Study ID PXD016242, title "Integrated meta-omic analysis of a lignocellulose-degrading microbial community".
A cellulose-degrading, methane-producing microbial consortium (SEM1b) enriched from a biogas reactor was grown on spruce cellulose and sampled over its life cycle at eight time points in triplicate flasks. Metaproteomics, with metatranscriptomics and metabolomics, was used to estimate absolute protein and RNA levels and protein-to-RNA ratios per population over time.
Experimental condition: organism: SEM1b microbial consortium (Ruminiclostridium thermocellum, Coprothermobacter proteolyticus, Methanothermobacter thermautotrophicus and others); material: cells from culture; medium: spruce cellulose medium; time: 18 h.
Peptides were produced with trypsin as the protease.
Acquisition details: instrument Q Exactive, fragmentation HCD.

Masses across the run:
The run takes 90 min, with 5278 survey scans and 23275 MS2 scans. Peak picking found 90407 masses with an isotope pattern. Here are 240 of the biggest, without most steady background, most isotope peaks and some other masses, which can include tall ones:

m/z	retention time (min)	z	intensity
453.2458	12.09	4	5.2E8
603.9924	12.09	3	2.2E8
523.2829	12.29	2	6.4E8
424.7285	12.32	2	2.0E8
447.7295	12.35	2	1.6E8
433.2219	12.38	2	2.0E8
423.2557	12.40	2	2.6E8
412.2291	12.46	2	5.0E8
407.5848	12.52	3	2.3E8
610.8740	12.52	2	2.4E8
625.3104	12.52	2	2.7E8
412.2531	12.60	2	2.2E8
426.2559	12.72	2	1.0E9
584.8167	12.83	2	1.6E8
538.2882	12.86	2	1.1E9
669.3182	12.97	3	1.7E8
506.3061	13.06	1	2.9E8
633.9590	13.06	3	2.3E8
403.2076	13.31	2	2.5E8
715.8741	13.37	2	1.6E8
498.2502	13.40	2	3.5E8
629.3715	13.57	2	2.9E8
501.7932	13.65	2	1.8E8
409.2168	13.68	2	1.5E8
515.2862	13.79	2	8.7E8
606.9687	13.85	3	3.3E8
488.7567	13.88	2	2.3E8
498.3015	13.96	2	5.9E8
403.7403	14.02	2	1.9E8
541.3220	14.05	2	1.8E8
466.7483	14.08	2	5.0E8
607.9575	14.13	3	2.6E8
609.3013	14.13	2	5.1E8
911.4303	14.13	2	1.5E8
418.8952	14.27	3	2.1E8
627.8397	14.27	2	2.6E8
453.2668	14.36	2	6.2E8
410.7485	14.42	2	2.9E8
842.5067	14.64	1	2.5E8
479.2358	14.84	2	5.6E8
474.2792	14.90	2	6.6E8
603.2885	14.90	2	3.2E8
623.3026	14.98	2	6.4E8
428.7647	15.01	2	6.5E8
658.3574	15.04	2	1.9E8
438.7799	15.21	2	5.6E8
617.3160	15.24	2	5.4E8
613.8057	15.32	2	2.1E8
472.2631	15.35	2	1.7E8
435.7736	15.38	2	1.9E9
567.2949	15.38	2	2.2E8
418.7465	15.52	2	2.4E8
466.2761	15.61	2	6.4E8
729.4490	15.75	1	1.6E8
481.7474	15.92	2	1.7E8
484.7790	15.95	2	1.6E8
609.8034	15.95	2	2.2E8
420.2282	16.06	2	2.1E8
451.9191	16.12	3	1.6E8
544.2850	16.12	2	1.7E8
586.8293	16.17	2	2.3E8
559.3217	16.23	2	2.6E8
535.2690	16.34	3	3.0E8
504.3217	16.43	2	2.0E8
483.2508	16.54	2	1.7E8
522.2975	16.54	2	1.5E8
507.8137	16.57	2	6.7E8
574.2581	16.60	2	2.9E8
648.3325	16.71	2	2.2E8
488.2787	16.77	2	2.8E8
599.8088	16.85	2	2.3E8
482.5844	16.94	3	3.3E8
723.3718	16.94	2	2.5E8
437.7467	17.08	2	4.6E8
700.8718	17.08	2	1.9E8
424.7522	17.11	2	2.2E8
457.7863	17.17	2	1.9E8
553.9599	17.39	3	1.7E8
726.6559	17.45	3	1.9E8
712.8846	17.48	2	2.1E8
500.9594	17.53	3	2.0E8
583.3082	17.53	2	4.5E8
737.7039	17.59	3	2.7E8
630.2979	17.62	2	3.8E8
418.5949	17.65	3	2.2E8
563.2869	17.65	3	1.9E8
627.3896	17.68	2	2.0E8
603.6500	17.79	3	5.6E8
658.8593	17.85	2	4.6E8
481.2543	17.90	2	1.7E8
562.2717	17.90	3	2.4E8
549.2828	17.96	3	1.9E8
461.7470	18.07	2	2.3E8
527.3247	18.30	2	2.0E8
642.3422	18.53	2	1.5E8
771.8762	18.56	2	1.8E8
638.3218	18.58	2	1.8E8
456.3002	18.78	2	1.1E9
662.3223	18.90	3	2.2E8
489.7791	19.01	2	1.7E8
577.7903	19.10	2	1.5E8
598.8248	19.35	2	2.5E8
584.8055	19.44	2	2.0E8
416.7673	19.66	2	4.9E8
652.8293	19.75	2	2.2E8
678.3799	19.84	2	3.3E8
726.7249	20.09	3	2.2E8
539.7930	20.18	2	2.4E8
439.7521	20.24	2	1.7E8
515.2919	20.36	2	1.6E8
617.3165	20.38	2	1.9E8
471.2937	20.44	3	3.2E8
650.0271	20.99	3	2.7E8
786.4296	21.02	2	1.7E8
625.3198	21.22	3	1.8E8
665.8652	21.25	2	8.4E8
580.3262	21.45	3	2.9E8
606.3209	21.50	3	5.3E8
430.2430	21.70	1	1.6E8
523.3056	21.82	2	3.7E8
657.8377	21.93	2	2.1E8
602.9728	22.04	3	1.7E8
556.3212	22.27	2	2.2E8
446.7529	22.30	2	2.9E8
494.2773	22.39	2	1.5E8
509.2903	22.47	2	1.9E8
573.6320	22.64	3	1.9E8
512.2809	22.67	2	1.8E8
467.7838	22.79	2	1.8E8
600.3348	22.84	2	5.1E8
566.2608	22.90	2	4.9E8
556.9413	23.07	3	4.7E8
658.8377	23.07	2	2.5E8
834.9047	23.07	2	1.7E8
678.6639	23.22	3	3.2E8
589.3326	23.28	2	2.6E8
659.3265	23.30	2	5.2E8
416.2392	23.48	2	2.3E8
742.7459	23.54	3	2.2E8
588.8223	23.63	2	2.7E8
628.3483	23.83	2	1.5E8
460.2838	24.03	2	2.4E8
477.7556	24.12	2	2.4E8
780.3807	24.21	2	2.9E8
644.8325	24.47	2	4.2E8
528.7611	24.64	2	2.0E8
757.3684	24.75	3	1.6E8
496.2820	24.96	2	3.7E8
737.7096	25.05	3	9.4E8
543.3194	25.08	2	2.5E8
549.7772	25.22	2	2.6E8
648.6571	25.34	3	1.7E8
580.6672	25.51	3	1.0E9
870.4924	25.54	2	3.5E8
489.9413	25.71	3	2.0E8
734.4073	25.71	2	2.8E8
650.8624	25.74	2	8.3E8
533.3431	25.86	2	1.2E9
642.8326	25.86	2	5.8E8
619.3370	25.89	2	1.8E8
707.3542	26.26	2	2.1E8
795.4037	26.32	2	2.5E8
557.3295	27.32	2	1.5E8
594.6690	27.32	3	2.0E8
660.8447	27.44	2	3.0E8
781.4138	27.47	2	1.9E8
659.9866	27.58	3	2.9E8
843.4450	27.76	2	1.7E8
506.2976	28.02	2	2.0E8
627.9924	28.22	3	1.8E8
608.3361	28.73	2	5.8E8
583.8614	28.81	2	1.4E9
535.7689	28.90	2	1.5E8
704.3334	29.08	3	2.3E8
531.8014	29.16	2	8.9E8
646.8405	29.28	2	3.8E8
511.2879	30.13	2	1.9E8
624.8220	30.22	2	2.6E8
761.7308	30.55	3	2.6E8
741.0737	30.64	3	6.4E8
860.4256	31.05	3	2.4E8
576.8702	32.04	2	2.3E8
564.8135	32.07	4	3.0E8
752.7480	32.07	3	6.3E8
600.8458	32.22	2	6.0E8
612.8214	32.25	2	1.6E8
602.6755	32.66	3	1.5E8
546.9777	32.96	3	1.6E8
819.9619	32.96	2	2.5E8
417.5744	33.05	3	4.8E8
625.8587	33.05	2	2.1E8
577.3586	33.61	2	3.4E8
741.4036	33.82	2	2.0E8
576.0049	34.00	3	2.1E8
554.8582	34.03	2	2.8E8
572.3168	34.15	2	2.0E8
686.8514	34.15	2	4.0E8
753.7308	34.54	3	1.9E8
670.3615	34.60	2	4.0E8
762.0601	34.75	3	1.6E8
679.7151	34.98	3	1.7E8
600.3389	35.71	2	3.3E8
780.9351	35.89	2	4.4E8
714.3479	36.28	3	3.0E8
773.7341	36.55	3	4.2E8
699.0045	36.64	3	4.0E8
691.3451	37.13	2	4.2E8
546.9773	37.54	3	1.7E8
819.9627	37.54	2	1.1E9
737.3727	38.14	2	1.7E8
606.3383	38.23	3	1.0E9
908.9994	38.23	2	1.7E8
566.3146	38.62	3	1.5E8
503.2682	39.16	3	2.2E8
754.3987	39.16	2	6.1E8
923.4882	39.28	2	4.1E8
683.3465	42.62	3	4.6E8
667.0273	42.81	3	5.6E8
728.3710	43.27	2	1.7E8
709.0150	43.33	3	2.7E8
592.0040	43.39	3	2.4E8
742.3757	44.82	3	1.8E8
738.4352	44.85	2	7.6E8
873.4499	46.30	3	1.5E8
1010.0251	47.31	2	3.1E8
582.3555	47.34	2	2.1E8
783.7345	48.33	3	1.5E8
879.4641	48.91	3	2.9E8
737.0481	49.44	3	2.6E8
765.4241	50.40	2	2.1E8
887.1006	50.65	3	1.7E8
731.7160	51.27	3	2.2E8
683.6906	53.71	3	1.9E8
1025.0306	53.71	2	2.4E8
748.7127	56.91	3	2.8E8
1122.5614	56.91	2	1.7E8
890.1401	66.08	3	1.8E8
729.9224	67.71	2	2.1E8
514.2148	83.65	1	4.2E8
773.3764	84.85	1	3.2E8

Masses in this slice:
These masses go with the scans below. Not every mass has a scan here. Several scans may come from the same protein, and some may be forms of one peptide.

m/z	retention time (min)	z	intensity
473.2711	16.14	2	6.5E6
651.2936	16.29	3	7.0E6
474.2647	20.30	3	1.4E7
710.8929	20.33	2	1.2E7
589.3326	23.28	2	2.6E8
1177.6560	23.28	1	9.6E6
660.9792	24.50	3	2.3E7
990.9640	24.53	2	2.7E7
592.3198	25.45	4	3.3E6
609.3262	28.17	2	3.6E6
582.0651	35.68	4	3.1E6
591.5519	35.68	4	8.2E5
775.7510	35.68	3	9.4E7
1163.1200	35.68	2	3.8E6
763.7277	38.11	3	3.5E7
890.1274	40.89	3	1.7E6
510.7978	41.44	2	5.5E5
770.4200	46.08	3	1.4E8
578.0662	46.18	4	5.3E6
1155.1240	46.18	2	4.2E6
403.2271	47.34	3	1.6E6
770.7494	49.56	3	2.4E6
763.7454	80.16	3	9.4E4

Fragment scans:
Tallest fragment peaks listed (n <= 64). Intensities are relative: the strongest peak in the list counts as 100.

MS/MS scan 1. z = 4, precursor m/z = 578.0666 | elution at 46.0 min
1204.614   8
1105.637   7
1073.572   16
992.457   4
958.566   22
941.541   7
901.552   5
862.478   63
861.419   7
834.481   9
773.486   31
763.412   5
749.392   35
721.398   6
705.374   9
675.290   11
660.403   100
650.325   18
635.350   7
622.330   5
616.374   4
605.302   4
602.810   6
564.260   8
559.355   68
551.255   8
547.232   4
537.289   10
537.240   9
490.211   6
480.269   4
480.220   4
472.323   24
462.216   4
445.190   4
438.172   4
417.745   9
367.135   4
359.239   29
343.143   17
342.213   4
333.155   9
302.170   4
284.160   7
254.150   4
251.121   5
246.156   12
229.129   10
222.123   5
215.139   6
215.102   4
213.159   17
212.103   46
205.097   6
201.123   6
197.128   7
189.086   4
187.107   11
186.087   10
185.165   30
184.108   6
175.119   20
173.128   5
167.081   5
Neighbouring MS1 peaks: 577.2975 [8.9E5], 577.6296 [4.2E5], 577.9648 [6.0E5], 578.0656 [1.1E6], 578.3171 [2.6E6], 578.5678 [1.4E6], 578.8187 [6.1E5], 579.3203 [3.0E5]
Labelled peaks:
mz,ion
175.119,y1+
246.156,y2+
359.239,y3+
472.323,y4+
559.355,y5+
660.403,y6+
773.486,y7+
901.552,y8+
958.566,y9+
1105.637,y10+
213.159,b2+
635.350,b6+
749.392,b7+
862.478,b8+
480.269,b9++
1073.572,b10+
537.289,b10++
1204.614,b11+
602.810,b11++
229.129,y2-NH3+
342.213,y3-NH3+
941.541,y9-NH3+
185.165,a2+
721.398,a7+
834.481,a8+
173.128,internal-SL-CO
184.108,internal-PN-CO
186.087,internal-GQ
189.086,internal-TS
197.128,internal-IT-H2O
201.123,internal-SL
205.097,internal-FG
212.103,internal-PN
215.139,internal-IT
284.160,internal-ITS-H2O
302.170,internal-ITS
333.155,internal-FGQ
343.143,internal-PNM
367.135,internal-HDN
438.172,internal-AHDN
480.220,internal-HDNI
490.211,internal-PNMF
547.232,internal-PNMFG
675.290,internal-PNMFGQ
Candidate: VIVAHDNIPNMFGQITSLIAR
How sure: 99%
Not ruled out: nothing close

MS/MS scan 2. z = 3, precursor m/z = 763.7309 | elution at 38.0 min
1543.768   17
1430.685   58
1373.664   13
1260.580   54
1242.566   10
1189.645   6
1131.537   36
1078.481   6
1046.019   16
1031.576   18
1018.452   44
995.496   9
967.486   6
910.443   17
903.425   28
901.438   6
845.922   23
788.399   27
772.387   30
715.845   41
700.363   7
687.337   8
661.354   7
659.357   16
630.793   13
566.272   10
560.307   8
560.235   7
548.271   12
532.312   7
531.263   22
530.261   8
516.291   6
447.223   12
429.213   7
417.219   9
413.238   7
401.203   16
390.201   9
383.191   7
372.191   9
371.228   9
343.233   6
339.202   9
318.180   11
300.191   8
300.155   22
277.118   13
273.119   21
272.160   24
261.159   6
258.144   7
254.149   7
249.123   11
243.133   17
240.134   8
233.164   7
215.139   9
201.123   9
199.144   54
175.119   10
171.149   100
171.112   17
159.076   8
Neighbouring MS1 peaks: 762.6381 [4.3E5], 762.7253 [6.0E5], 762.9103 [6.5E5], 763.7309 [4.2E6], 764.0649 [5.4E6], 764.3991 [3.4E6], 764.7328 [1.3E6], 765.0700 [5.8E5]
Labelled peaks:
mz,ion
1031.576,y9+
516.291,y9++
1189.645,y11+
273.119,b3+
700.363,b8+
Candidate: SGQISVGAGPVM(+15.99)ASPAEFDIVIK
How sure: 60%
Not ruled out: nothing close

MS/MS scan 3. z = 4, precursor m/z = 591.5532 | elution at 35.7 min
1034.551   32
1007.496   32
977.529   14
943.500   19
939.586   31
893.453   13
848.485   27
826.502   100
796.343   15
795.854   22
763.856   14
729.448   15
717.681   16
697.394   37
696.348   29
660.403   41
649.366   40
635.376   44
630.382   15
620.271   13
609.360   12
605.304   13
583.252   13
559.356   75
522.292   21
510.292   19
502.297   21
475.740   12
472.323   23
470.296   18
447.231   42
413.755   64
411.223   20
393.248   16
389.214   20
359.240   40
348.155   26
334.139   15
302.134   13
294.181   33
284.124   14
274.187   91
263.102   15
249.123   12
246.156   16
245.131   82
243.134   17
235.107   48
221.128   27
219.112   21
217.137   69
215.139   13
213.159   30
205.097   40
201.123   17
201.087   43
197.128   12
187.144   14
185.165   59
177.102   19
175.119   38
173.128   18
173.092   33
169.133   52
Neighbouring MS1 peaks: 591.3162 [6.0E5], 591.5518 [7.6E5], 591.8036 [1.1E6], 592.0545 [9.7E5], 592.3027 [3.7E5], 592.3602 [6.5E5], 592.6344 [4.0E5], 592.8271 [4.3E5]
Labelled peaks:
mz,ion
175.119,y1+
246.156,y2+
359.240,y3+
472.323,y4+
559.356,y5+
660.403,y6+
717.681,y19+++
213.159,b2+
795.854,b14++
185.165,a2+
Candidate: VIVAHDNIPNM(+15.99)FGQITSLIAR plus a potassium ion in place of a proton (+37.956 Da), site not determined
How sure: 35%
Not ruled out: nothing close

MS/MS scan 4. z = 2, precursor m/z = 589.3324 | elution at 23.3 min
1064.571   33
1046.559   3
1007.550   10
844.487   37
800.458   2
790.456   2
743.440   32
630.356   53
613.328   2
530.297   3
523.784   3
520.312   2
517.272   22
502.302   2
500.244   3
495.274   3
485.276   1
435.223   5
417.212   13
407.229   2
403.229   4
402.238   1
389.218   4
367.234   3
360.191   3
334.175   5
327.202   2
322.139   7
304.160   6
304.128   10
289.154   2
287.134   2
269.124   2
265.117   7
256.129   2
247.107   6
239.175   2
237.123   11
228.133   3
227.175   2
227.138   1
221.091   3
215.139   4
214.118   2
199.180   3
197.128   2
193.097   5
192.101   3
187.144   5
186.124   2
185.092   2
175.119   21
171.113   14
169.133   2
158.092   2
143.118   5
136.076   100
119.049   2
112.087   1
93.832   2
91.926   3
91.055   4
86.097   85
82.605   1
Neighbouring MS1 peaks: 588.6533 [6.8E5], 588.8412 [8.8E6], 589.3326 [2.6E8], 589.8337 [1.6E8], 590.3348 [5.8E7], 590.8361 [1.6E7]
Labelled peaks:
mz,ion
175.119,y1+
304.160,y2+
403.229,y3+
517.272,y4+
630.356,y5+
743.440,y6+
844.487,y7+
1007.550,y8+
1064.571,y9+
171.113,b2+
334.175,b3+
435.223,b4+
158.092,y1-NH3+
287.134,y2-NH3+
500.244,y4-NH3+
613.328,y5-NH3+
495.274,y8-H2O++
1046.559,y9-H2O+
523.784,y9-H2O++
417.212,b4-H2O+
530.297,b5-H2O+
143.118,a2+
407.229,a4+
186.124,internal-NV-CO
187.144,internal-TI-CO
193.097,internal-GY-CO
197.128,internal-TI-H2O
199.180,internal-IL-CO
214.118,internal-NV
215.139,internal-TI
221.091,internal-GY
227.175,internal-IL
228.133,internal-LN
237.123,internal-YT-CO
247.107,internal-YT-H2O
265.117,internal-YT
304.128,internal-GYT-H2O
322.139,internal-GYT
327.202,internal-LNV
86.097,imm(L/I)
112.087,imm(R-NH3)
136.076,imm(Y)
Candidate: IGYTILNVER
How sure: 99%
Not ruled out: nothing close

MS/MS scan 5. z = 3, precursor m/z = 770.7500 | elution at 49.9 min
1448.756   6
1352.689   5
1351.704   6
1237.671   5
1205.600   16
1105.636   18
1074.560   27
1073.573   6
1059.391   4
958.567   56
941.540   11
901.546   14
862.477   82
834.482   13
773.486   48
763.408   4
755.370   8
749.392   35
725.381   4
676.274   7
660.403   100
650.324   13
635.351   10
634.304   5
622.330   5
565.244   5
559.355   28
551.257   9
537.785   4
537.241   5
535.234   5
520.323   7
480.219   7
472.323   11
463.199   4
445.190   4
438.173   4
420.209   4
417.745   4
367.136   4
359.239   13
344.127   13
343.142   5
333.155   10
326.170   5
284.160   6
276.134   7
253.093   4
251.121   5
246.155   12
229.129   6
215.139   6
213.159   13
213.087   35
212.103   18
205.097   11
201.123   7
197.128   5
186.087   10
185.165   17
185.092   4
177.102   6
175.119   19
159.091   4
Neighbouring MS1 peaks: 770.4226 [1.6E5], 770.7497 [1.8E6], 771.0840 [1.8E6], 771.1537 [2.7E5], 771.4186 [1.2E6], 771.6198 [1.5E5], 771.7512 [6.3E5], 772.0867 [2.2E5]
Relative to scan 1, this peptide measures about 0.99 Da heavier. Recurring here: that scan's y3+, y4+, y5+, y6+, y7+, y8+, y9+ and y10+. Moved by the same mass, divided by the ion's charge: scan 1's b10+ to 1074.560, b10++ to 537.785, b11+ to 1205.600.
Labelled peaks:
mz,ion
175.119,y1+
246.155,y2+
359.239,y3+
472.323,y4+
559.355,y5+
660.403,y6+
773.486,y7+
901.546,y8+
958.567,y9+
1105.636,y10+
1351.704,y12+
1448.756,y13+
213.159,b2+
520.323,b5+
635.351,b6+
749.392,b7+
862.477,b8+
1074.560,b10+
537.785,b10++
1205.600,b11+
229.129,y2-NH3+
941.540,y9-NH3+
185.165,a2+
834.482,a8+
177.102,internal-FG-CO
185.092,internal-PN(+0.98)-CO
186.087,internal-GQ
197.128,internal-IT-H2O
201.123,internal-SL
205.097,internal-FG
213.087,internal-PN(+0.98)
215.139,internal-IT
253.093,internal-HD
326.170,internal-IPN(+0.98)
333.155,internal-FGQ
344.127,internal-PN(+0.98)M
367.136,internal-HDN
438.173,internal-AHDN
480.219,internal-HDNI
676.274,internal-PN(+0.98)MFGQ
Candidate: VIVAHDNIPN(+0.98)MFGQITSLIAR
How sure: 98%
Not ruled out: nothing close

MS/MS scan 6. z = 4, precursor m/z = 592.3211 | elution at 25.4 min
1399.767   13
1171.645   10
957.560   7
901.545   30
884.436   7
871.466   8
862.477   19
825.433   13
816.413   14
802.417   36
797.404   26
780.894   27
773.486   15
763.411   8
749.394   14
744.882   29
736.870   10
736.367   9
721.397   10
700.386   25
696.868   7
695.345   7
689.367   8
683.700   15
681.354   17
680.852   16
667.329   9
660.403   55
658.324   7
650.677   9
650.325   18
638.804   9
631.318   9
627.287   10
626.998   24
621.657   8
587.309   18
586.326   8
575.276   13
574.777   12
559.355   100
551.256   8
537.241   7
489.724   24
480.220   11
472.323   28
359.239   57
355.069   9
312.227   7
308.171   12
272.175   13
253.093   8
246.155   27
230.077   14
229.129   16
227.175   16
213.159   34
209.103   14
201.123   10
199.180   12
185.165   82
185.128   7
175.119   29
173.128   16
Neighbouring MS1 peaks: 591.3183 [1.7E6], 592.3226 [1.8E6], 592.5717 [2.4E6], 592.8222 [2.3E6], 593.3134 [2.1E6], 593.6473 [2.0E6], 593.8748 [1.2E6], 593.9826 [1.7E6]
Compared with scan 1, this peptide measures about 57.02 Da heavier. The peaks in common include that scan's y1+, y2+, y3+, y4+, y5+, y6+, y7+ and y8+. Shifted by that mass, divided by the ion's charge: that scan's b11++ to 631.318.
Labelled peaks:
mz,ion
175.119,y1+
246.155,y2+
359.239,y3+
472.323,y4+
559.355,y5+
660.403,y6+
773.486,y7+
901.545,y8+
213.159,b2+
312.227,b3+
749.394,b7+
862.477,b8+
631.318,b11++
229.129,y2-NH3+
185.165,a2+
721.397,a7+
173.128,internal-SL-CO
185.128,internal-IA
199.180,internal-LI-CO
201.123,internal-SL
209.103,internal-AH
227.175,internal-LI
230.077,internal-DN
253.093,internal-HD
308.171,internal-VAH
480.220,internal-HDNI
Candidate: VIVAHDNIPNM(+57.02)FGQITSLIAR
How sure: 70%
Not ruled out: nothing close

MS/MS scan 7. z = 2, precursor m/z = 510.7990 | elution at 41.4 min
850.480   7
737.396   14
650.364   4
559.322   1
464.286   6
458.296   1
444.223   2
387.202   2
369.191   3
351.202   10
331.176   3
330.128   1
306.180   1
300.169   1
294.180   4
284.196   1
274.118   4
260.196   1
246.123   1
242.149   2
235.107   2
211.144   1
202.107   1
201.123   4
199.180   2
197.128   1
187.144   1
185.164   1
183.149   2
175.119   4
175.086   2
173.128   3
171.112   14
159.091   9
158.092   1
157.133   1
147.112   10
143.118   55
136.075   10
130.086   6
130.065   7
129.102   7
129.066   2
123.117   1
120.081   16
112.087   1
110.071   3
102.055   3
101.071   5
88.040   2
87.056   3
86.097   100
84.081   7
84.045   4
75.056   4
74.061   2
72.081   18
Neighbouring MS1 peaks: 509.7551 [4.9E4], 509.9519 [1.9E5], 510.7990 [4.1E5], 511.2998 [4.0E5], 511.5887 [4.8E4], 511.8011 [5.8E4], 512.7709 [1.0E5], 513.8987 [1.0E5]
Labelled peaks:
mz,ion
147.112,y1+
294.180,y2+
351.202,y3+
464.286,y4+
650.364,y5+
737.396,y6+
850.480,y7+
171.112,b2+
284.196,b3+
129.102,y1-H2O+
130.086,y1-NH3+
143.118,a2+
173.128,internal-IS-CO
201.123,internal-IS
246.123,internal-SW-CO
274.118,internal-SW
300.169,internal-WL
369.191,internal-ISW-H2O
387.202,internal-ISW
444.223,internal-SWLG
84.081,imm(K-NH3)
86.097,imm(L/I)
120.081,imm(F)
159.091,imm(W)
Candidate: GIISWLGFK
How sure: 99%
Not ruled out: nothing close

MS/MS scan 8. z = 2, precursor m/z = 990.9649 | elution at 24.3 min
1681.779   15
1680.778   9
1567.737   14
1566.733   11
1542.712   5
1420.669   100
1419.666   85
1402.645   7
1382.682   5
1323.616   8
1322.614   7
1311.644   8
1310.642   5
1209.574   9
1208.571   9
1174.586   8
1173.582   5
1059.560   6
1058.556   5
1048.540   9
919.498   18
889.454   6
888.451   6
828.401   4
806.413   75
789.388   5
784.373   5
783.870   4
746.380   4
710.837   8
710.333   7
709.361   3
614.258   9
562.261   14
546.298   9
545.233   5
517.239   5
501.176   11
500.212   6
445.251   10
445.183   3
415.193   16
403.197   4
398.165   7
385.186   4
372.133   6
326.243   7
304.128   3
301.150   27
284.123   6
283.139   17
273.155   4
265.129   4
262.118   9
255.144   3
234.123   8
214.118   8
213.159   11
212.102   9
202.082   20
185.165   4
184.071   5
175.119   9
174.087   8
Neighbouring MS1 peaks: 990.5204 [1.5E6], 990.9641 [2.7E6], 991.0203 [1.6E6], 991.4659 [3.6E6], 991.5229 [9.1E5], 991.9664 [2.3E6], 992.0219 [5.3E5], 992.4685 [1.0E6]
Labelled peaks:
mz,ion
175.119,y1+
445.251,y4+
546.298,y5+
709.361,y6+
806.413,y7+
919.498,y8+
1048.540,y9+
1208.571,y10+
1322.614,y11+
1419.666,y12+
710.333,y12++
1566.733,y13+
783.870,y13++
1680.778,y14+
202.082,b2+
301.150,b3+
415.193,b4+
562.261,b5+
789.388,y7-NH3+
1402.645,y12-NH3+
184.071,b2-H2O+
283.139,b3-H2O+
284.123,b3-NH3+
398.165,b4-NH3+
545.233,b5-NH3+
174.087,a2+
273.155,a3+
212.102,internal-PN
214.118,internal-VN
234.123,internal-NF-CO
262.118,internal-NF
372.133,internal-PNC(+57.02)
500.212,internal-C(+57.02)ELP
501.176,internal-PNC(+57.02)E
614.258,internal-PNC(+57.02)EL
710.837,y12++ M+1
784.373,y13++ M+1
1209.574,y10+ M+1
1323.616,y11+ M+1
1420.669,y12+ M+1
1567.737,y13+ M+1
1681.779,y14+ M+1
Candidate: NSVNFPNC(+57.02)ELPYTGNVR
How sure: 99%
Not ruled out: nothing close
Likely co-fragmented peptide: VLILC(+57.02)AHDAVAAAASAEAAR/2 at m/z 990.52, with b2+ 213.159, b3+ 326.243, y8+ 746.380, y10+ 888.451, y12+ 1058.556, y13+ 1173.582, y14+ 1310.642

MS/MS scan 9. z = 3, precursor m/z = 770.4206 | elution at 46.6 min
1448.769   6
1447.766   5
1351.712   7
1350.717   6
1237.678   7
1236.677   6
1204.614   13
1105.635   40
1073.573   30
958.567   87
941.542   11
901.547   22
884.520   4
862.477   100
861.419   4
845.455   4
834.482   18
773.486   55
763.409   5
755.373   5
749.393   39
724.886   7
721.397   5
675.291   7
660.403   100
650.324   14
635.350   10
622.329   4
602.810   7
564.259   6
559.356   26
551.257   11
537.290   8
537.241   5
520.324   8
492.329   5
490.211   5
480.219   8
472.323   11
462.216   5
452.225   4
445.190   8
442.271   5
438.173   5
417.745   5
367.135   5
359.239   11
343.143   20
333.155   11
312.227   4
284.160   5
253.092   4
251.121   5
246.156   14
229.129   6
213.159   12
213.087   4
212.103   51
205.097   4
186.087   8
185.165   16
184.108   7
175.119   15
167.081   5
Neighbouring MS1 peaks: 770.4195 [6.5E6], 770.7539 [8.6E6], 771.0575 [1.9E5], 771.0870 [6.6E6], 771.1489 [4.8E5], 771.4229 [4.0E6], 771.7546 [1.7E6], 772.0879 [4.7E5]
Same neutral mass as scan 1, in a different charge state. Shared peaks include scan 1's y3+, y4+, y5+, y6+, y7+, y8+, y9+ and y10+.
Labelled peaks:
mz,ion
175.119,y1+
246.156,y2+
359.239,y3+
472.323,y4+
559.356,y5+
660.403,y6+
773.486,y7+
901.547,y8+
958.567,y9+
1105.635,y10+
1236.677,y11+
1350.717,y12+
1447.766,y13+
213.159,b2+
312.227,b3+
520.324,b5+
635.350,b6+
749.393,b7+
862.477,b8+
1073.573,b10+
537.290,b10++
1204.614,b11+
602.810,b11++
229.129,y2-NH3+
884.520,y8-NH3+
442.271,y8-H2O++
941.542,y9-NH3+
845.455,b8-NH3+
185.165,a2+
492.329,a5+
721.397,a7+
834.482,a8+
184.108,internal-PN-CO
186.087,internal-GQ
205.097,internal-FG
212.103,internal-PN
253.092,internal-HD
333.155,internal-FGQ
343.143,internal-PNM
367.135,internal-HDN
438.173,internal-AHDN
480.219,internal-HDNI
490.211,internal-PNMF
675.291,internal-PNMFGQ
1237.678,y11+ M+1
1351.712,y12+ M+1
1448.769,y13+ M+1
Candidate: VIVAHDNIPNMFGQITSLIAR
How sure: 99%
Not ruled out: nothing close

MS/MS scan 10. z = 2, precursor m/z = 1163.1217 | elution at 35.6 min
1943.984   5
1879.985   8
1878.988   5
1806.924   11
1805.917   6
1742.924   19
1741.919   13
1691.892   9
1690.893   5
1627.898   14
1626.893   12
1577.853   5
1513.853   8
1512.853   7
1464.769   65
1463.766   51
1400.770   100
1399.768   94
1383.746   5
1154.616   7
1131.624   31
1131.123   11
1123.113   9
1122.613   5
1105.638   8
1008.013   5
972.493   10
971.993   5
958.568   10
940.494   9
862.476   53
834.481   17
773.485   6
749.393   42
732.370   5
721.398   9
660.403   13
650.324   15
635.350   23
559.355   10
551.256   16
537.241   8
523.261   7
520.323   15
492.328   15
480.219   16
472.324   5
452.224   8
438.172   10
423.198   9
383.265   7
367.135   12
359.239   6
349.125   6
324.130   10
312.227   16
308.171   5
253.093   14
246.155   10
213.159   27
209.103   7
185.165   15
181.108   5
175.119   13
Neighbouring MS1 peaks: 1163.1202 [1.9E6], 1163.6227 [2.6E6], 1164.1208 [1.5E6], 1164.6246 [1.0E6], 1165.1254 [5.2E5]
Against scan 9, the neutral mass is about 15.99 Da heavier. Shared peaks include that scan's y2+, y3+, y4+, y5+, y6+, y7+, y9+ and y10+. Shifted by that mass: that scan's y13+ to 1463.766.
Labelled peaks:
mz,ion
175.119,y1+
246.155,y2+
359.239,y3+
472.324,y4+
559.355,y5+
660.403,y6+
773.485,y7+
958.568,y9+
1105.638,y10+
1463.766,y13+
1690.893,y15+
1805.917,y16+
971.993,y17++
213.159,b2+
312.227,b3+
383.265,b4+
520.323,b5+
635.350,b6+
749.393,b7+
862.476,b8+
1399.768,y13-CH4SO+
1512.853,y14-CH4SO+
1626.893,y15-CH4SO+
1741.919,y16-CH4SO+
1878.988,y17-CH4SO+
732.370,b7-NH3+
185.165,a2+
492.328,a5+
721.398,a7+
834.481,a8+
1131.123,p-CH4SO++
1154.616,p-NH3++
308.171,internal-VAH
324.130,internal-AHD
367.135,internal-HDN
423.198,internal-VAHD
438.172,internal-AHDN
480.219,internal-HDNI
972.493,y17++ M+1
1400.770,y13-CH4SO+ M+1
1464.769,y13+ M+1
1513.853,y14-CH4SO+ M+1
1627.898,y15-CH4SO+ M+1
1691.892,y15+ M+1
1742.924,y16-CH4SO+ M+1
1806.924,y16+ M+1
1879.985,y17-CH4SO+ M+1
Candidate: VIVAHDNIPNM(+15.99)FGQITSLIAR
How sure: 99%
Not ruled out: nothing close

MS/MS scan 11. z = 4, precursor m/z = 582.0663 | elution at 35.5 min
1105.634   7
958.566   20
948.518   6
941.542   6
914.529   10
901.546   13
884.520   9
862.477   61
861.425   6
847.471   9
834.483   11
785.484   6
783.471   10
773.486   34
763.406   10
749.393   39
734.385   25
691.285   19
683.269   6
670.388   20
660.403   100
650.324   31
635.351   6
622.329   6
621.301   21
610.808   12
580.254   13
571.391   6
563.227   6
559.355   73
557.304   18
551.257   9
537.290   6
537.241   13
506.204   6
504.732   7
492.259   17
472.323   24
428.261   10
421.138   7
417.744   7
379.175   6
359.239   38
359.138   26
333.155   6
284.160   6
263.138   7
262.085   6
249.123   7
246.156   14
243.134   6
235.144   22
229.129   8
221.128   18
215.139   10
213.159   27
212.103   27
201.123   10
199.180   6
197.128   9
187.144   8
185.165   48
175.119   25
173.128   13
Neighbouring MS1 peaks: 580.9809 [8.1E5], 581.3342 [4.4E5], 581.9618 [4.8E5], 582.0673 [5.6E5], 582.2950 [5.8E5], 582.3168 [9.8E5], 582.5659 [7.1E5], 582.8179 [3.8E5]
The same neutral mass as scan 10, at another charge and at about the same time. Shared peaks include scan 10's y2+, y3+, y4+, y5+, y6+, y7+, y9+ and y10+.
Labelled peaks:
mz,ion
175.119,y1+
246.156,y2+
359.239,y3+
472.323,y4+
559.355,y5+
660.403,y6+
773.486,y7+
901.546,y8+
958.566,y9+
1105.634,y10+
213.159,b2+
635.351,b6+
749.393,b7+
862.477,b8+
537.290,b10++
610.808,b11++
229.129,y2-NH3+
884.520,y8-NH3+
941.542,y9-NH3+
185.165,a2+
834.483,a8+
173.128,internal-SL-CO
187.144,internal-IT-CO
197.128,internal-IT-H2O
201.123,internal-SL
212.103,internal-PN
215.139,internal-IT
262.085,internal-NM(+15.99)
333.155,internal-FGQ
359.138,internal-PNM(+15.99)
506.204,internal-PNM(+15.99)F
563.227,internal-PNM(+15.99)FG
691.285,internal-PNM(+15.99)FGQ
Candidate: VIVAHDNIPNM(+15.99)FGQITSLIAR
How sure: 99%
Not ruled out: nothing close

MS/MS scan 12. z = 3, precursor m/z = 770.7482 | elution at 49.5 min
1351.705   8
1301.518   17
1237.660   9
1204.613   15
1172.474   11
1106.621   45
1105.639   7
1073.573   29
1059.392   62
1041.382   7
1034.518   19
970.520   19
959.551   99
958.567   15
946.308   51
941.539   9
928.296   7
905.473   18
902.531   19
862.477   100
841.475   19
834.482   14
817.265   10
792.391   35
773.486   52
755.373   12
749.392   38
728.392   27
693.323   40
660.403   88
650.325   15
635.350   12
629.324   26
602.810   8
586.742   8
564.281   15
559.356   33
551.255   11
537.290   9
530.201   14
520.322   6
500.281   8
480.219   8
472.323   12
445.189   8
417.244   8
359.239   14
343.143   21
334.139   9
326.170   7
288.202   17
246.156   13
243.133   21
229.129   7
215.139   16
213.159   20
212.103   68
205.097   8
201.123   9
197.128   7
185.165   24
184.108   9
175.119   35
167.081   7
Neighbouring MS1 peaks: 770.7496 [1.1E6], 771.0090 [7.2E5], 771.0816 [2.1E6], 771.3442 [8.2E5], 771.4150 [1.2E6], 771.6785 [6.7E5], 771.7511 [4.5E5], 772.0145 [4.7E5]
The same precursor as scan 5 and at about the same time. A modification may sit on another residue here, which would move the fragments between the two sites. Recurring here: that scan's b8+, y1+, y2+, y3+, y4+, y5+, y6+ and y7+.
Labelled peaks:
mz,ion
175.119,y1+
246.156,y2+
359.239,y3+
472.323,y4+
559.356,y5+
660.403,y6+
773.486,y7+
902.531,y8+
959.551,y9+
1106.621,y10+
1237.660,y11+
213.159,b2+
520.322,b5+
635.350,b6+
749.392,b7+
862.477,b8+
1073.573,b10+
537.290,b10++
1204.613,b11+
602.810,b11++
229.129,y2-NH3+
941.539,y9-H2O+
185.165,a2+
834.482,a8+
184.108,internal-PN-CO
197.128,internal-IT-H2O
201.123,internal-SL
205.097,internal-FG
212.103,internal-PN
215.139,internal-IT
243.133,internal-Q(+0.98)I
334.139,internal-FGQ(+0.98)
343.143,internal-PNM
480.219,internal-HDNI
Candidate: VIVAHDNIPNMFGQ(+0.98)ITSLIAR
How sure: 99%
Not ruled out: nothing close

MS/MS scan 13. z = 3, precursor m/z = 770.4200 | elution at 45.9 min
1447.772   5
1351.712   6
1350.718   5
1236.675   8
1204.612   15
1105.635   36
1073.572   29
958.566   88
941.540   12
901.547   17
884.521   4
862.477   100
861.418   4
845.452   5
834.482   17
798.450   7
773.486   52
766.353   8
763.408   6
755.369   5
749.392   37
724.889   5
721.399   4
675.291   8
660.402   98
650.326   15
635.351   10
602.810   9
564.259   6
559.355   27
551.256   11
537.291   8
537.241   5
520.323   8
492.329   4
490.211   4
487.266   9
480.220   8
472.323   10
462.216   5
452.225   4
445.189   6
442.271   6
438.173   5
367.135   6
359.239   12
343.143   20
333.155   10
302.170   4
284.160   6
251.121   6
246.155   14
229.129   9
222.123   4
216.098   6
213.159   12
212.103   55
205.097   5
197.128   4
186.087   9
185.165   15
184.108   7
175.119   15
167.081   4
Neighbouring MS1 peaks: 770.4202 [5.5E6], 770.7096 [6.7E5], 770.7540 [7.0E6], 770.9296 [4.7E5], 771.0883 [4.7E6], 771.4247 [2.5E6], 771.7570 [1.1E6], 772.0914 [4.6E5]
Same neutral mass as scan 1, in a different charge state and at about the same time. Shared peaks include scan 1's y3+, y4+, y5+, y6+, y7+, y8+, y9+ and y10+.
Labelled peaks:
mz,ion
175.119,y1+
246.155,y2+
359.239,y3+
472.323,y4+
559.355,y5+
660.402,y6+
773.486,y7+
901.547,y8+
958.566,y9+
1105.635,y10+
1236.675,y11+
1350.718,y12+
1447.772,y13+
213.159,b2+
520.323,b5+
635.351,b6+
749.392,b7+
862.477,b8+
1073.572,b10+
537.291,b10++
1204.612,b11+
602.810,b11++
229.129,y2-NH3+
884.521,y8-NH3+
442.271,y8-H2O++
941.540,y9-NH3+
845.452,b8-NH3+
185.165,a2+
492.329,a5+
721.399,a7+
834.482,a8+
184.108,internal-PN-CO
186.087,internal-GQ
205.097,internal-FG
212.103,internal-PN
284.160,internal-ITS-H2O
302.170,internal-ITS
333.155,internal-FGQ
343.143,internal-PNM
367.135,internal-HDN
438.173,internal-AHDN
480.220,internal-HDNI
490.211,internal-PNMF
675.291,internal-PNMFGQ
1351.712,y12+ M+1
Candidate: VIVAHDNIPNMFGQITSLIAR
How sure: 99%
Not ruled out: nothing close

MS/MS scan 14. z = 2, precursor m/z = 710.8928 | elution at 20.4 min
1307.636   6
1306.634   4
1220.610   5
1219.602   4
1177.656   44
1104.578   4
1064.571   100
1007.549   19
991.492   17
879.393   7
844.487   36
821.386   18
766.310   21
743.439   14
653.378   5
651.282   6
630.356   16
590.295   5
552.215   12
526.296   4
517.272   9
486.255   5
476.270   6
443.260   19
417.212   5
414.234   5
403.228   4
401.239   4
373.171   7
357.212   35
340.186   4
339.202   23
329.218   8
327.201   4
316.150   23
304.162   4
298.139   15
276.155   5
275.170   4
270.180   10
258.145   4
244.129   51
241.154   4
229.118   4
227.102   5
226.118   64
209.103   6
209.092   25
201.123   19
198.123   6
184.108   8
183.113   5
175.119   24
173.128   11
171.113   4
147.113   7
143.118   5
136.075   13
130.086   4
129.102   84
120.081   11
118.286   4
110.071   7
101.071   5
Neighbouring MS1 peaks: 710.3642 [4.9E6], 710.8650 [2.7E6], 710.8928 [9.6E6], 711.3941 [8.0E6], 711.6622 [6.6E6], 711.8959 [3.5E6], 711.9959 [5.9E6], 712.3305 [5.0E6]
Against scan 4, this peptide measures about 243.12 Da heavier. Shared peaks include that scan's y2+, y3+, y4+, y5+, y6+, y7+, y8+ and y9+. Shifted by that mass: that scan's b2+ to 414.234 (b4+ here).
Labelled peaks:
mz,ion
175.119,y1+
304.162,y2+
403.228,y3+
517.272,y4+
630.356,y5+
743.439,y6+
844.487,y7+
1007.549,y8+
1064.571,y9+
1177.656,y10+
653.378,y11++
244.129,b2+
357.212,b3+
414.234,b4+
226.118,b2-H2O+
227.102,b2-NH3+
339.202,b3-H2O+
340.186,b3-NH3+
329.218,a3+
143.118,internal-IG-CO
171.113,internal-IG
201.123,internal-VE-CO
229.118,internal-VE
327.201,internal-LNV
136.075,imm(Y)
Candidate: DKIGYTILNVER
How sure: 99%
Not ruled out: nothing close

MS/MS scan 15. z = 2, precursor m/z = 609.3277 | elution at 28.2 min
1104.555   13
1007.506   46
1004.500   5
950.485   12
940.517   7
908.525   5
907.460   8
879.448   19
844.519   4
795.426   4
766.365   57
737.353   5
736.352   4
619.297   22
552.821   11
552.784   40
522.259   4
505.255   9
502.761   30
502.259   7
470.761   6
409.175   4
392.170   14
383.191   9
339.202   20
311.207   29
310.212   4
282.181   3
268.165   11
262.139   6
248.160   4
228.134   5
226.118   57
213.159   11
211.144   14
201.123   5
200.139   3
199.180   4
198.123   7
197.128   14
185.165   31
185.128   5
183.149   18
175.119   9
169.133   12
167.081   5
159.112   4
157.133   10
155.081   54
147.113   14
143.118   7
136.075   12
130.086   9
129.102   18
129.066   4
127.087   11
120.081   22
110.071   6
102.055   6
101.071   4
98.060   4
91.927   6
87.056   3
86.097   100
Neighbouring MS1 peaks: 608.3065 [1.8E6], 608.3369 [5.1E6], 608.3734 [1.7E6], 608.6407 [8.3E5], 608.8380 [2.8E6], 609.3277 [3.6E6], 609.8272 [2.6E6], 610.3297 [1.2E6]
Labelled peaks:
mz,ion
175.119,y1+
392.170,y3+
505.255,y4+
619.297,y5+
766.365,y6+
879.448,y7+
950.485,y8+
1007.506,y9+
1104.555,y10+
552.784,y10++
211.144,b2+
268.165,b3+
339.202,b4+
183.149,a2+
311.207,a4+
101.071,internal-GA-CO
127.087,internal-PG-CO
129.066,internal-GA
155.081,internal-PG
157.133,internal-AI-CO
185.128,internal-AI
200.139,internal-NL-CO
226.118,internal-PGA
228.134,internal-NL
86.097,imm(L/I)
87.056,imm(N)
120.081,imm(F)
Candidate: IPGAIFNLGC(+57.02)R
How sure: 99%
Not ruled out: nothing close
Likely co-fragmented peptide: VLPGIDVLM(+15.99)DK/2 at m/z 608.34, with y1+ 147.113, b2+ 213.159, y2+ 262.139, b3+ 310.212, y3+ 409.175, y4+ 522.259, y6+ 736.352

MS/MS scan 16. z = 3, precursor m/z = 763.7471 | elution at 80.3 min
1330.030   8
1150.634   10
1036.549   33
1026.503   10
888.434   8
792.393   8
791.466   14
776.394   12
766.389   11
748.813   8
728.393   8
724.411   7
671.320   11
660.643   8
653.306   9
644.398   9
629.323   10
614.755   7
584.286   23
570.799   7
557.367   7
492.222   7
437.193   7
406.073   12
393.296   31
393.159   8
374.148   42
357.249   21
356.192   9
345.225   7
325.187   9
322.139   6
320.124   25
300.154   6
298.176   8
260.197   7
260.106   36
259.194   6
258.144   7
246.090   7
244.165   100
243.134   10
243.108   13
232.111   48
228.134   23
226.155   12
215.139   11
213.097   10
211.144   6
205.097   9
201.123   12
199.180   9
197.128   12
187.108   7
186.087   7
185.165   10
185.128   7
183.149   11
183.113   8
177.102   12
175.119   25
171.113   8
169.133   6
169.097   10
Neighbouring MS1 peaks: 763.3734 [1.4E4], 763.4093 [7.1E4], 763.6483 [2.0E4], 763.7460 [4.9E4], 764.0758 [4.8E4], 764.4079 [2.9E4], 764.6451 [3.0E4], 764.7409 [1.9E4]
Labelled peaks:
mz,ion
244.165,y2+
357.249,y3+
557.367,y5+
644.398,y6+
791.466,y7+
1036.549,y9+
260.106,b2+
374.148,b3+
584.286,b5+
671.320,b6+
1026.503,b10+
226.155,y2-H2O+
653.306,b6-H2O+
766.389,b7-H2O+
232.111,a2+
171.113,internal-IG
183.113,internal-IS-H2O
183.149,internal-PI-CO
186.087,internal-AN
201.123,internal-IS
211.144,internal-PI
228.134,internal-NI
243.108,internal-GAN
246.090,internal-NM
258.144,internal-SIG
298.176,internal-PIS
322.139,internal-FSS
325.187,internal-NPI
356.192,internal-IGAN
393.159,internal-NMF
Candidate: C(+57.02)VNPISIGANIINMFSSIIPK at M+1
How sure: 99%
Not ruled out: nothing close

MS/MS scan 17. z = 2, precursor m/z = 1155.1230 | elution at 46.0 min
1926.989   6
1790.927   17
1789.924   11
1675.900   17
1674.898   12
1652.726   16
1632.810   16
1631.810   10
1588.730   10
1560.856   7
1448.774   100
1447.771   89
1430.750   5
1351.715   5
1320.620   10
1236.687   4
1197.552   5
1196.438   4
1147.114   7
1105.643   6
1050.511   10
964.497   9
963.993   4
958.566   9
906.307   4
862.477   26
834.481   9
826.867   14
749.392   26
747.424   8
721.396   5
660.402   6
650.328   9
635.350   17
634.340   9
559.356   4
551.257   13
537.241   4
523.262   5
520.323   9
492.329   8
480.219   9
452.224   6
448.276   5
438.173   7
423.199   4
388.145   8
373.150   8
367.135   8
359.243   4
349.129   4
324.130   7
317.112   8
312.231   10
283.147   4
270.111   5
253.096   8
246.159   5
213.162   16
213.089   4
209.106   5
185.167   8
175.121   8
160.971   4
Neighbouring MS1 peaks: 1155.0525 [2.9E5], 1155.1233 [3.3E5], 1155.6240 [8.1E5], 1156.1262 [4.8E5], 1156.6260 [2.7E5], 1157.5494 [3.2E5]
The same neutral mass as scan 1, in a different charge state and at about the same time. Recurring here: scan 1's b8+, y1+, y2+, y3+, y5+, y6+, y9+ and y10+.
Labelled peaks:
mz,ion
175.121,y1+
246.159,y2+
359.243,y3+
559.356,y5+
660.402,y6+
958.566,y9+
1105.643,y10+
1236.687,y11+
1447.771,y13+
1560.856,y14+
1674.898,y15+
1789.924,y16+
1926.989,y17+
963.993,y17++
213.162,b2+
312.231,b3+
520.323,b5+
635.350,b6+
749.392,b7+
862.477,b8+
1430.750,y13-NH3+
1632.810,b15-NH3+
185.167,a2+
492.329,a5+
721.396,a7+
834.481,a8+
324.130,internal-AHD
367.135,internal-HDN
423.199,internal-VAHD
438.173,internal-AHDN
480.219,internal-HDNI
964.497,y17++ M+1
1448.774,y13+ M+1
1675.900,y15+ M+1
1790.927,y16+ M+1
Candidate: VIVAHDNIPNMFGQITSLIAR
How sure: 99%
Not ruled out: nothing close

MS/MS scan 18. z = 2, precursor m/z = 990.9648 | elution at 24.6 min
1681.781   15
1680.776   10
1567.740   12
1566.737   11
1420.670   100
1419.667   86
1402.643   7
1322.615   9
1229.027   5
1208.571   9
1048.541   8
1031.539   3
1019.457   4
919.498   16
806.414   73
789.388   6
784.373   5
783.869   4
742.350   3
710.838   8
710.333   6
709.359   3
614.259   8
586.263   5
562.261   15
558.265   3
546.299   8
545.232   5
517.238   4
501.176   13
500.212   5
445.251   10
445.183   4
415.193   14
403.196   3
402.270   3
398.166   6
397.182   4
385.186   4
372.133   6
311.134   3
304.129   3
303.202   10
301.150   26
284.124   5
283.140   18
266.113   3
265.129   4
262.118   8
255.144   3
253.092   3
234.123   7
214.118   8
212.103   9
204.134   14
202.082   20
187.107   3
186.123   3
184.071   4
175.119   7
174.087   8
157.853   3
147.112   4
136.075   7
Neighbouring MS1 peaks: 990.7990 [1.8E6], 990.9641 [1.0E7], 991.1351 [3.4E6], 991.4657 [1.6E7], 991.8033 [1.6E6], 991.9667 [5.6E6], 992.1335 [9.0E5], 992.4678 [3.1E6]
The same precursor as scan 8 and at about the same time. Shared peaks include that scan's y9+, y10+, y11+, y12+, y12++, y13+, y13++ and y14+.
Labelled peaks:
mz,ion
175.119,y1+
445.251,y4+
546.299,y5+
709.359,y6+
806.414,y7+
919.498,y8+
1048.541,y9+
1208.571,y10+
1322.615,y11+
1419.667,y12+
710.333,y12++
1566.737,y13+
783.869,y13++
1680.776,y14+
202.082,b2+
301.150,b3+
415.193,b4+
562.261,b5+
789.388,y7-NH3+
1402.643,y12-NH3+
184.071,b2-H2O+
283.140,b3-H2O+
284.124,b3-NH3+
397.182,b4-H2O+
398.166,b4-NH3+
545.232,b5-NH3+
174.087,a2+
186.123,internal-VN-CO
187.107,internal-SV
212.103,internal-PN
214.118,internal-VN
234.123,internal-NF-CO
262.118,internal-NF
372.133,internal-PNC(+57.02)
501.176,internal-PNC(+57.02)E
614.259,internal-PNC(+57.02)EL
136.075,imm(Y)
710.838,y12++ M+1
784.373,y13++ M+1
1420.670,y12+ M+1
1567.740,y13+ M+1
1681.781,y14+ M+1
Candidate: NSVNFPNC(+57.02)ELPYTGNVR
How sure: 99%
Not ruled out: nothing close

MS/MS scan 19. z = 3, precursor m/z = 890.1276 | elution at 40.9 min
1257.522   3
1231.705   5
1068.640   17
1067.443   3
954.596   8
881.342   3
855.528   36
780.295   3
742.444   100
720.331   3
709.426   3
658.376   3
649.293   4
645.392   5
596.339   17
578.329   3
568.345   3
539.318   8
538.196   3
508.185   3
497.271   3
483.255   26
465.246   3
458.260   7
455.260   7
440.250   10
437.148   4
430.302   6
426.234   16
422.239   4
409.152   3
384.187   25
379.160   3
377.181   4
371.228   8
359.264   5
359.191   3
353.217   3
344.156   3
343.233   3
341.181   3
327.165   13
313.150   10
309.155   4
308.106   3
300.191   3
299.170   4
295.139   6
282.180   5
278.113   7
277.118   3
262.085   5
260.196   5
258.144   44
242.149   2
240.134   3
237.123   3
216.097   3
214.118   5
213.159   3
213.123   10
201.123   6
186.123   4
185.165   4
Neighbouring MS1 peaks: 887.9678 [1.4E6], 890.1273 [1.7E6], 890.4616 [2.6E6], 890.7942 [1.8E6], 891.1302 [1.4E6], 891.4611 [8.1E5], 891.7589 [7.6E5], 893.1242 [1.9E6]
Labelled peaks:
mz,ion
260.196,y2+
359.264,y3+
430.302,y4+
645.392,y6+
742.444,y7+
855.528,y8+
954.596,y9+
1068.640,y10+
1231.705,y11+
258.144,b3+
371.228,b4+
458.260,b5+
658.376,b7+
240.134,b3-H2O+
353.217,b4-H2O+
440.250,b5-H2O+
539.318,b6-H2O+
343.233,a4+
185.165,internal-VL-CO
186.123,internal-NV-CO
201.123,internal-LS
213.159,internal-VL
214.118,internal-NV
216.097,internal-NT
262.085,internal-TC(+57.02)
277.118,internal-FE
278.113,internal-YN
282.180,internal-VLS-H2O
295.139,internal-PSQ-H2O
299.170,internal-QAV
300.191,internal-VLS
308.106,internal-C(+57.02)F
313.150,internal-PSQ
344.156,internal-AGNT
377.181,internal-YNV
379.160,internal-NTY
384.187,internal-PSQA
409.152,internal-TC(+57.02)F
426.234,internal-IPSQ
437.148,internal-C(+57.02)FE
483.255,internal-PSQAV
508.185,internal-C(+57.02)FEA
538.196,internal-TC(+57.02)FE
596.339,internal-PSQAVI
Candidate: SAVLSVTC(+57.02)FEAGNTYNVIPSQAVIK
How sure: 99%
Not ruled out: nothing close

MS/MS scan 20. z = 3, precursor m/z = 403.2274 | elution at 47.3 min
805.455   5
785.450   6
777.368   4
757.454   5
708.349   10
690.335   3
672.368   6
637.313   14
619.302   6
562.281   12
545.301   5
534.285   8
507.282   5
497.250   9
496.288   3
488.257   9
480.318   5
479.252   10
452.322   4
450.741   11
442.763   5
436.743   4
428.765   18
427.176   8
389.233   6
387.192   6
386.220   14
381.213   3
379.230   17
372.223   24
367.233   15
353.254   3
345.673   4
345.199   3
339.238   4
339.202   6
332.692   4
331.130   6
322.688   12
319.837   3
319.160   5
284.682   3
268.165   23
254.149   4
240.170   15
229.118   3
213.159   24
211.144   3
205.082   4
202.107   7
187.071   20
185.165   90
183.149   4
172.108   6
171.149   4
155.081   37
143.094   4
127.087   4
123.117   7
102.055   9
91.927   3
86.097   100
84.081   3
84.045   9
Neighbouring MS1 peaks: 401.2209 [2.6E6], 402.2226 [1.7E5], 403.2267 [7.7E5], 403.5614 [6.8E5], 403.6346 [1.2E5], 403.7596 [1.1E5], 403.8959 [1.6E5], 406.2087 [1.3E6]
Labelled peaks: none made
Candidate: unknown

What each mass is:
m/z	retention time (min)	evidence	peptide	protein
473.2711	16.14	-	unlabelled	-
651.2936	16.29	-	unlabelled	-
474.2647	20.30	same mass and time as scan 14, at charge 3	DKIGYTILNVER	D-3-phosphoglycerate dehydrogenase (A3DJV2)
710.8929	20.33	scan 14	DKIGYTILNVER	D-3-phosphoglycerate dehydrogenase (A3DJV2)
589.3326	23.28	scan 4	IGYTILNVER	D-3-phosphoglycerate dehydrogenase (A3DJV2)
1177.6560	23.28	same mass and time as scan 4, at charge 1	IGYTILNVER	D-3-phosphoglycerate dehydrogenase (A3DJV2)
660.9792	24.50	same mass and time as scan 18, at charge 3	NSVNFPNC(+57.02)ELPYTGNVR	D-3-phosphoglycerate dehydrogenase (A3DJV2)
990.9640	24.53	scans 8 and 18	NSVNFPNC(+57.02)ELPYTGNVR	D-3-phosphoglycerate dehydrogenase (A3DJV2)
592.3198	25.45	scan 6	VIVAHDNIPNM(+57.02)FGQITSLIAR (uncertain)	D-3-phosphoglycerate dehydrogenase (A3DJV2), if the peptide is right
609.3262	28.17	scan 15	IPGAIFNLGC(+57.02)R	Amidohydrolase (A3DH51)
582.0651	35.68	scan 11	VIVAHDNIPNM(+15.99)FGQITSLIAR	D-3-phosphoglycerate dehydrogenase (A3DJV2)
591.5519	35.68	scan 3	VIVAHDNIPNM(+15.99)FGQITSLIAR and a potassium ion in place of a proton (+37.956 Da), position not fixed by the fragments (only a guess)	D-3-phosphoglycerate dehydrogenase (A3DJV2), if the peptide is right
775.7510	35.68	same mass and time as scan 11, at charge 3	VIVAHDNIPNM(+15.99)FGQITSLIAR	D-3-phosphoglycerate dehydrogenase (A3DJV2)
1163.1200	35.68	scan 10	VIVAHDNIPNM(+15.99)FGQITSLIAR	D-3-phosphoglycerate dehydrogenase (A3DJV2)
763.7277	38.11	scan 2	SGQISVGAGPVM(+15.99)ASPAEFDIVIK (uncertain)	Amidohydrolase (A3DH51), if the peptide is right
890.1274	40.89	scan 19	SAVLSVTC(+57.02)FEAGNTYNVIPSQAVIK	Amidohydrolase (A3DH51)
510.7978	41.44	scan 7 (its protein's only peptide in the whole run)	GIISWLGFK	Glycosyl transferase family 2 (A3DK10) (rests on one peptide)
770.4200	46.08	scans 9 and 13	VIVAHDNIPNMFGQITSLIAR	D-3-phosphoglycerate dehydrogenase (A3DJV2)
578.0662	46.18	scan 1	VIVAHDNIPNMFGQITSLIAR	D-3-phosphoglycerate dehydrogenase (A3DJV2)
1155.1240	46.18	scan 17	VIVAHDNIPNMFGQITSLIAR	D-3-phosphoglycerate dehydrogenase (A3DJV2)
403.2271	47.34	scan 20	unlabelled	-
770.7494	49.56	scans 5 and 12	VIVAHDNIPNMFGQ(+0.98)ITSLIAR	D-3-phosphoglycerate dehydrogenase (A3DJV2)
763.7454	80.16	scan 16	C(+57.02)VNPISIGANIINMFSSIIPK at M+1	Amidohydrolase (A3DH51)

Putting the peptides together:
- Scans 1, 4, 5, 8, 9, 10, 11, 12, 13, 14, 17 and 18: 4 peptides of D-3-phosphoglycerate dehydrogenase (Cthe_3035, A3DJV2, Acetivibrio thermocellus). These scans cover residues 303-340 and 354-365 of its 391 residues. Scans 3 and 6 may belong here too.
- Scans 15, 16 and 19: 3 peptides of Amidohydrolase (Cthe_2073, A3DH51, Acetivibrio thermocellus). These scans cover residues 207-227, 234-258 and 345-355 of its 393 residues. Scan 2 may belong here too.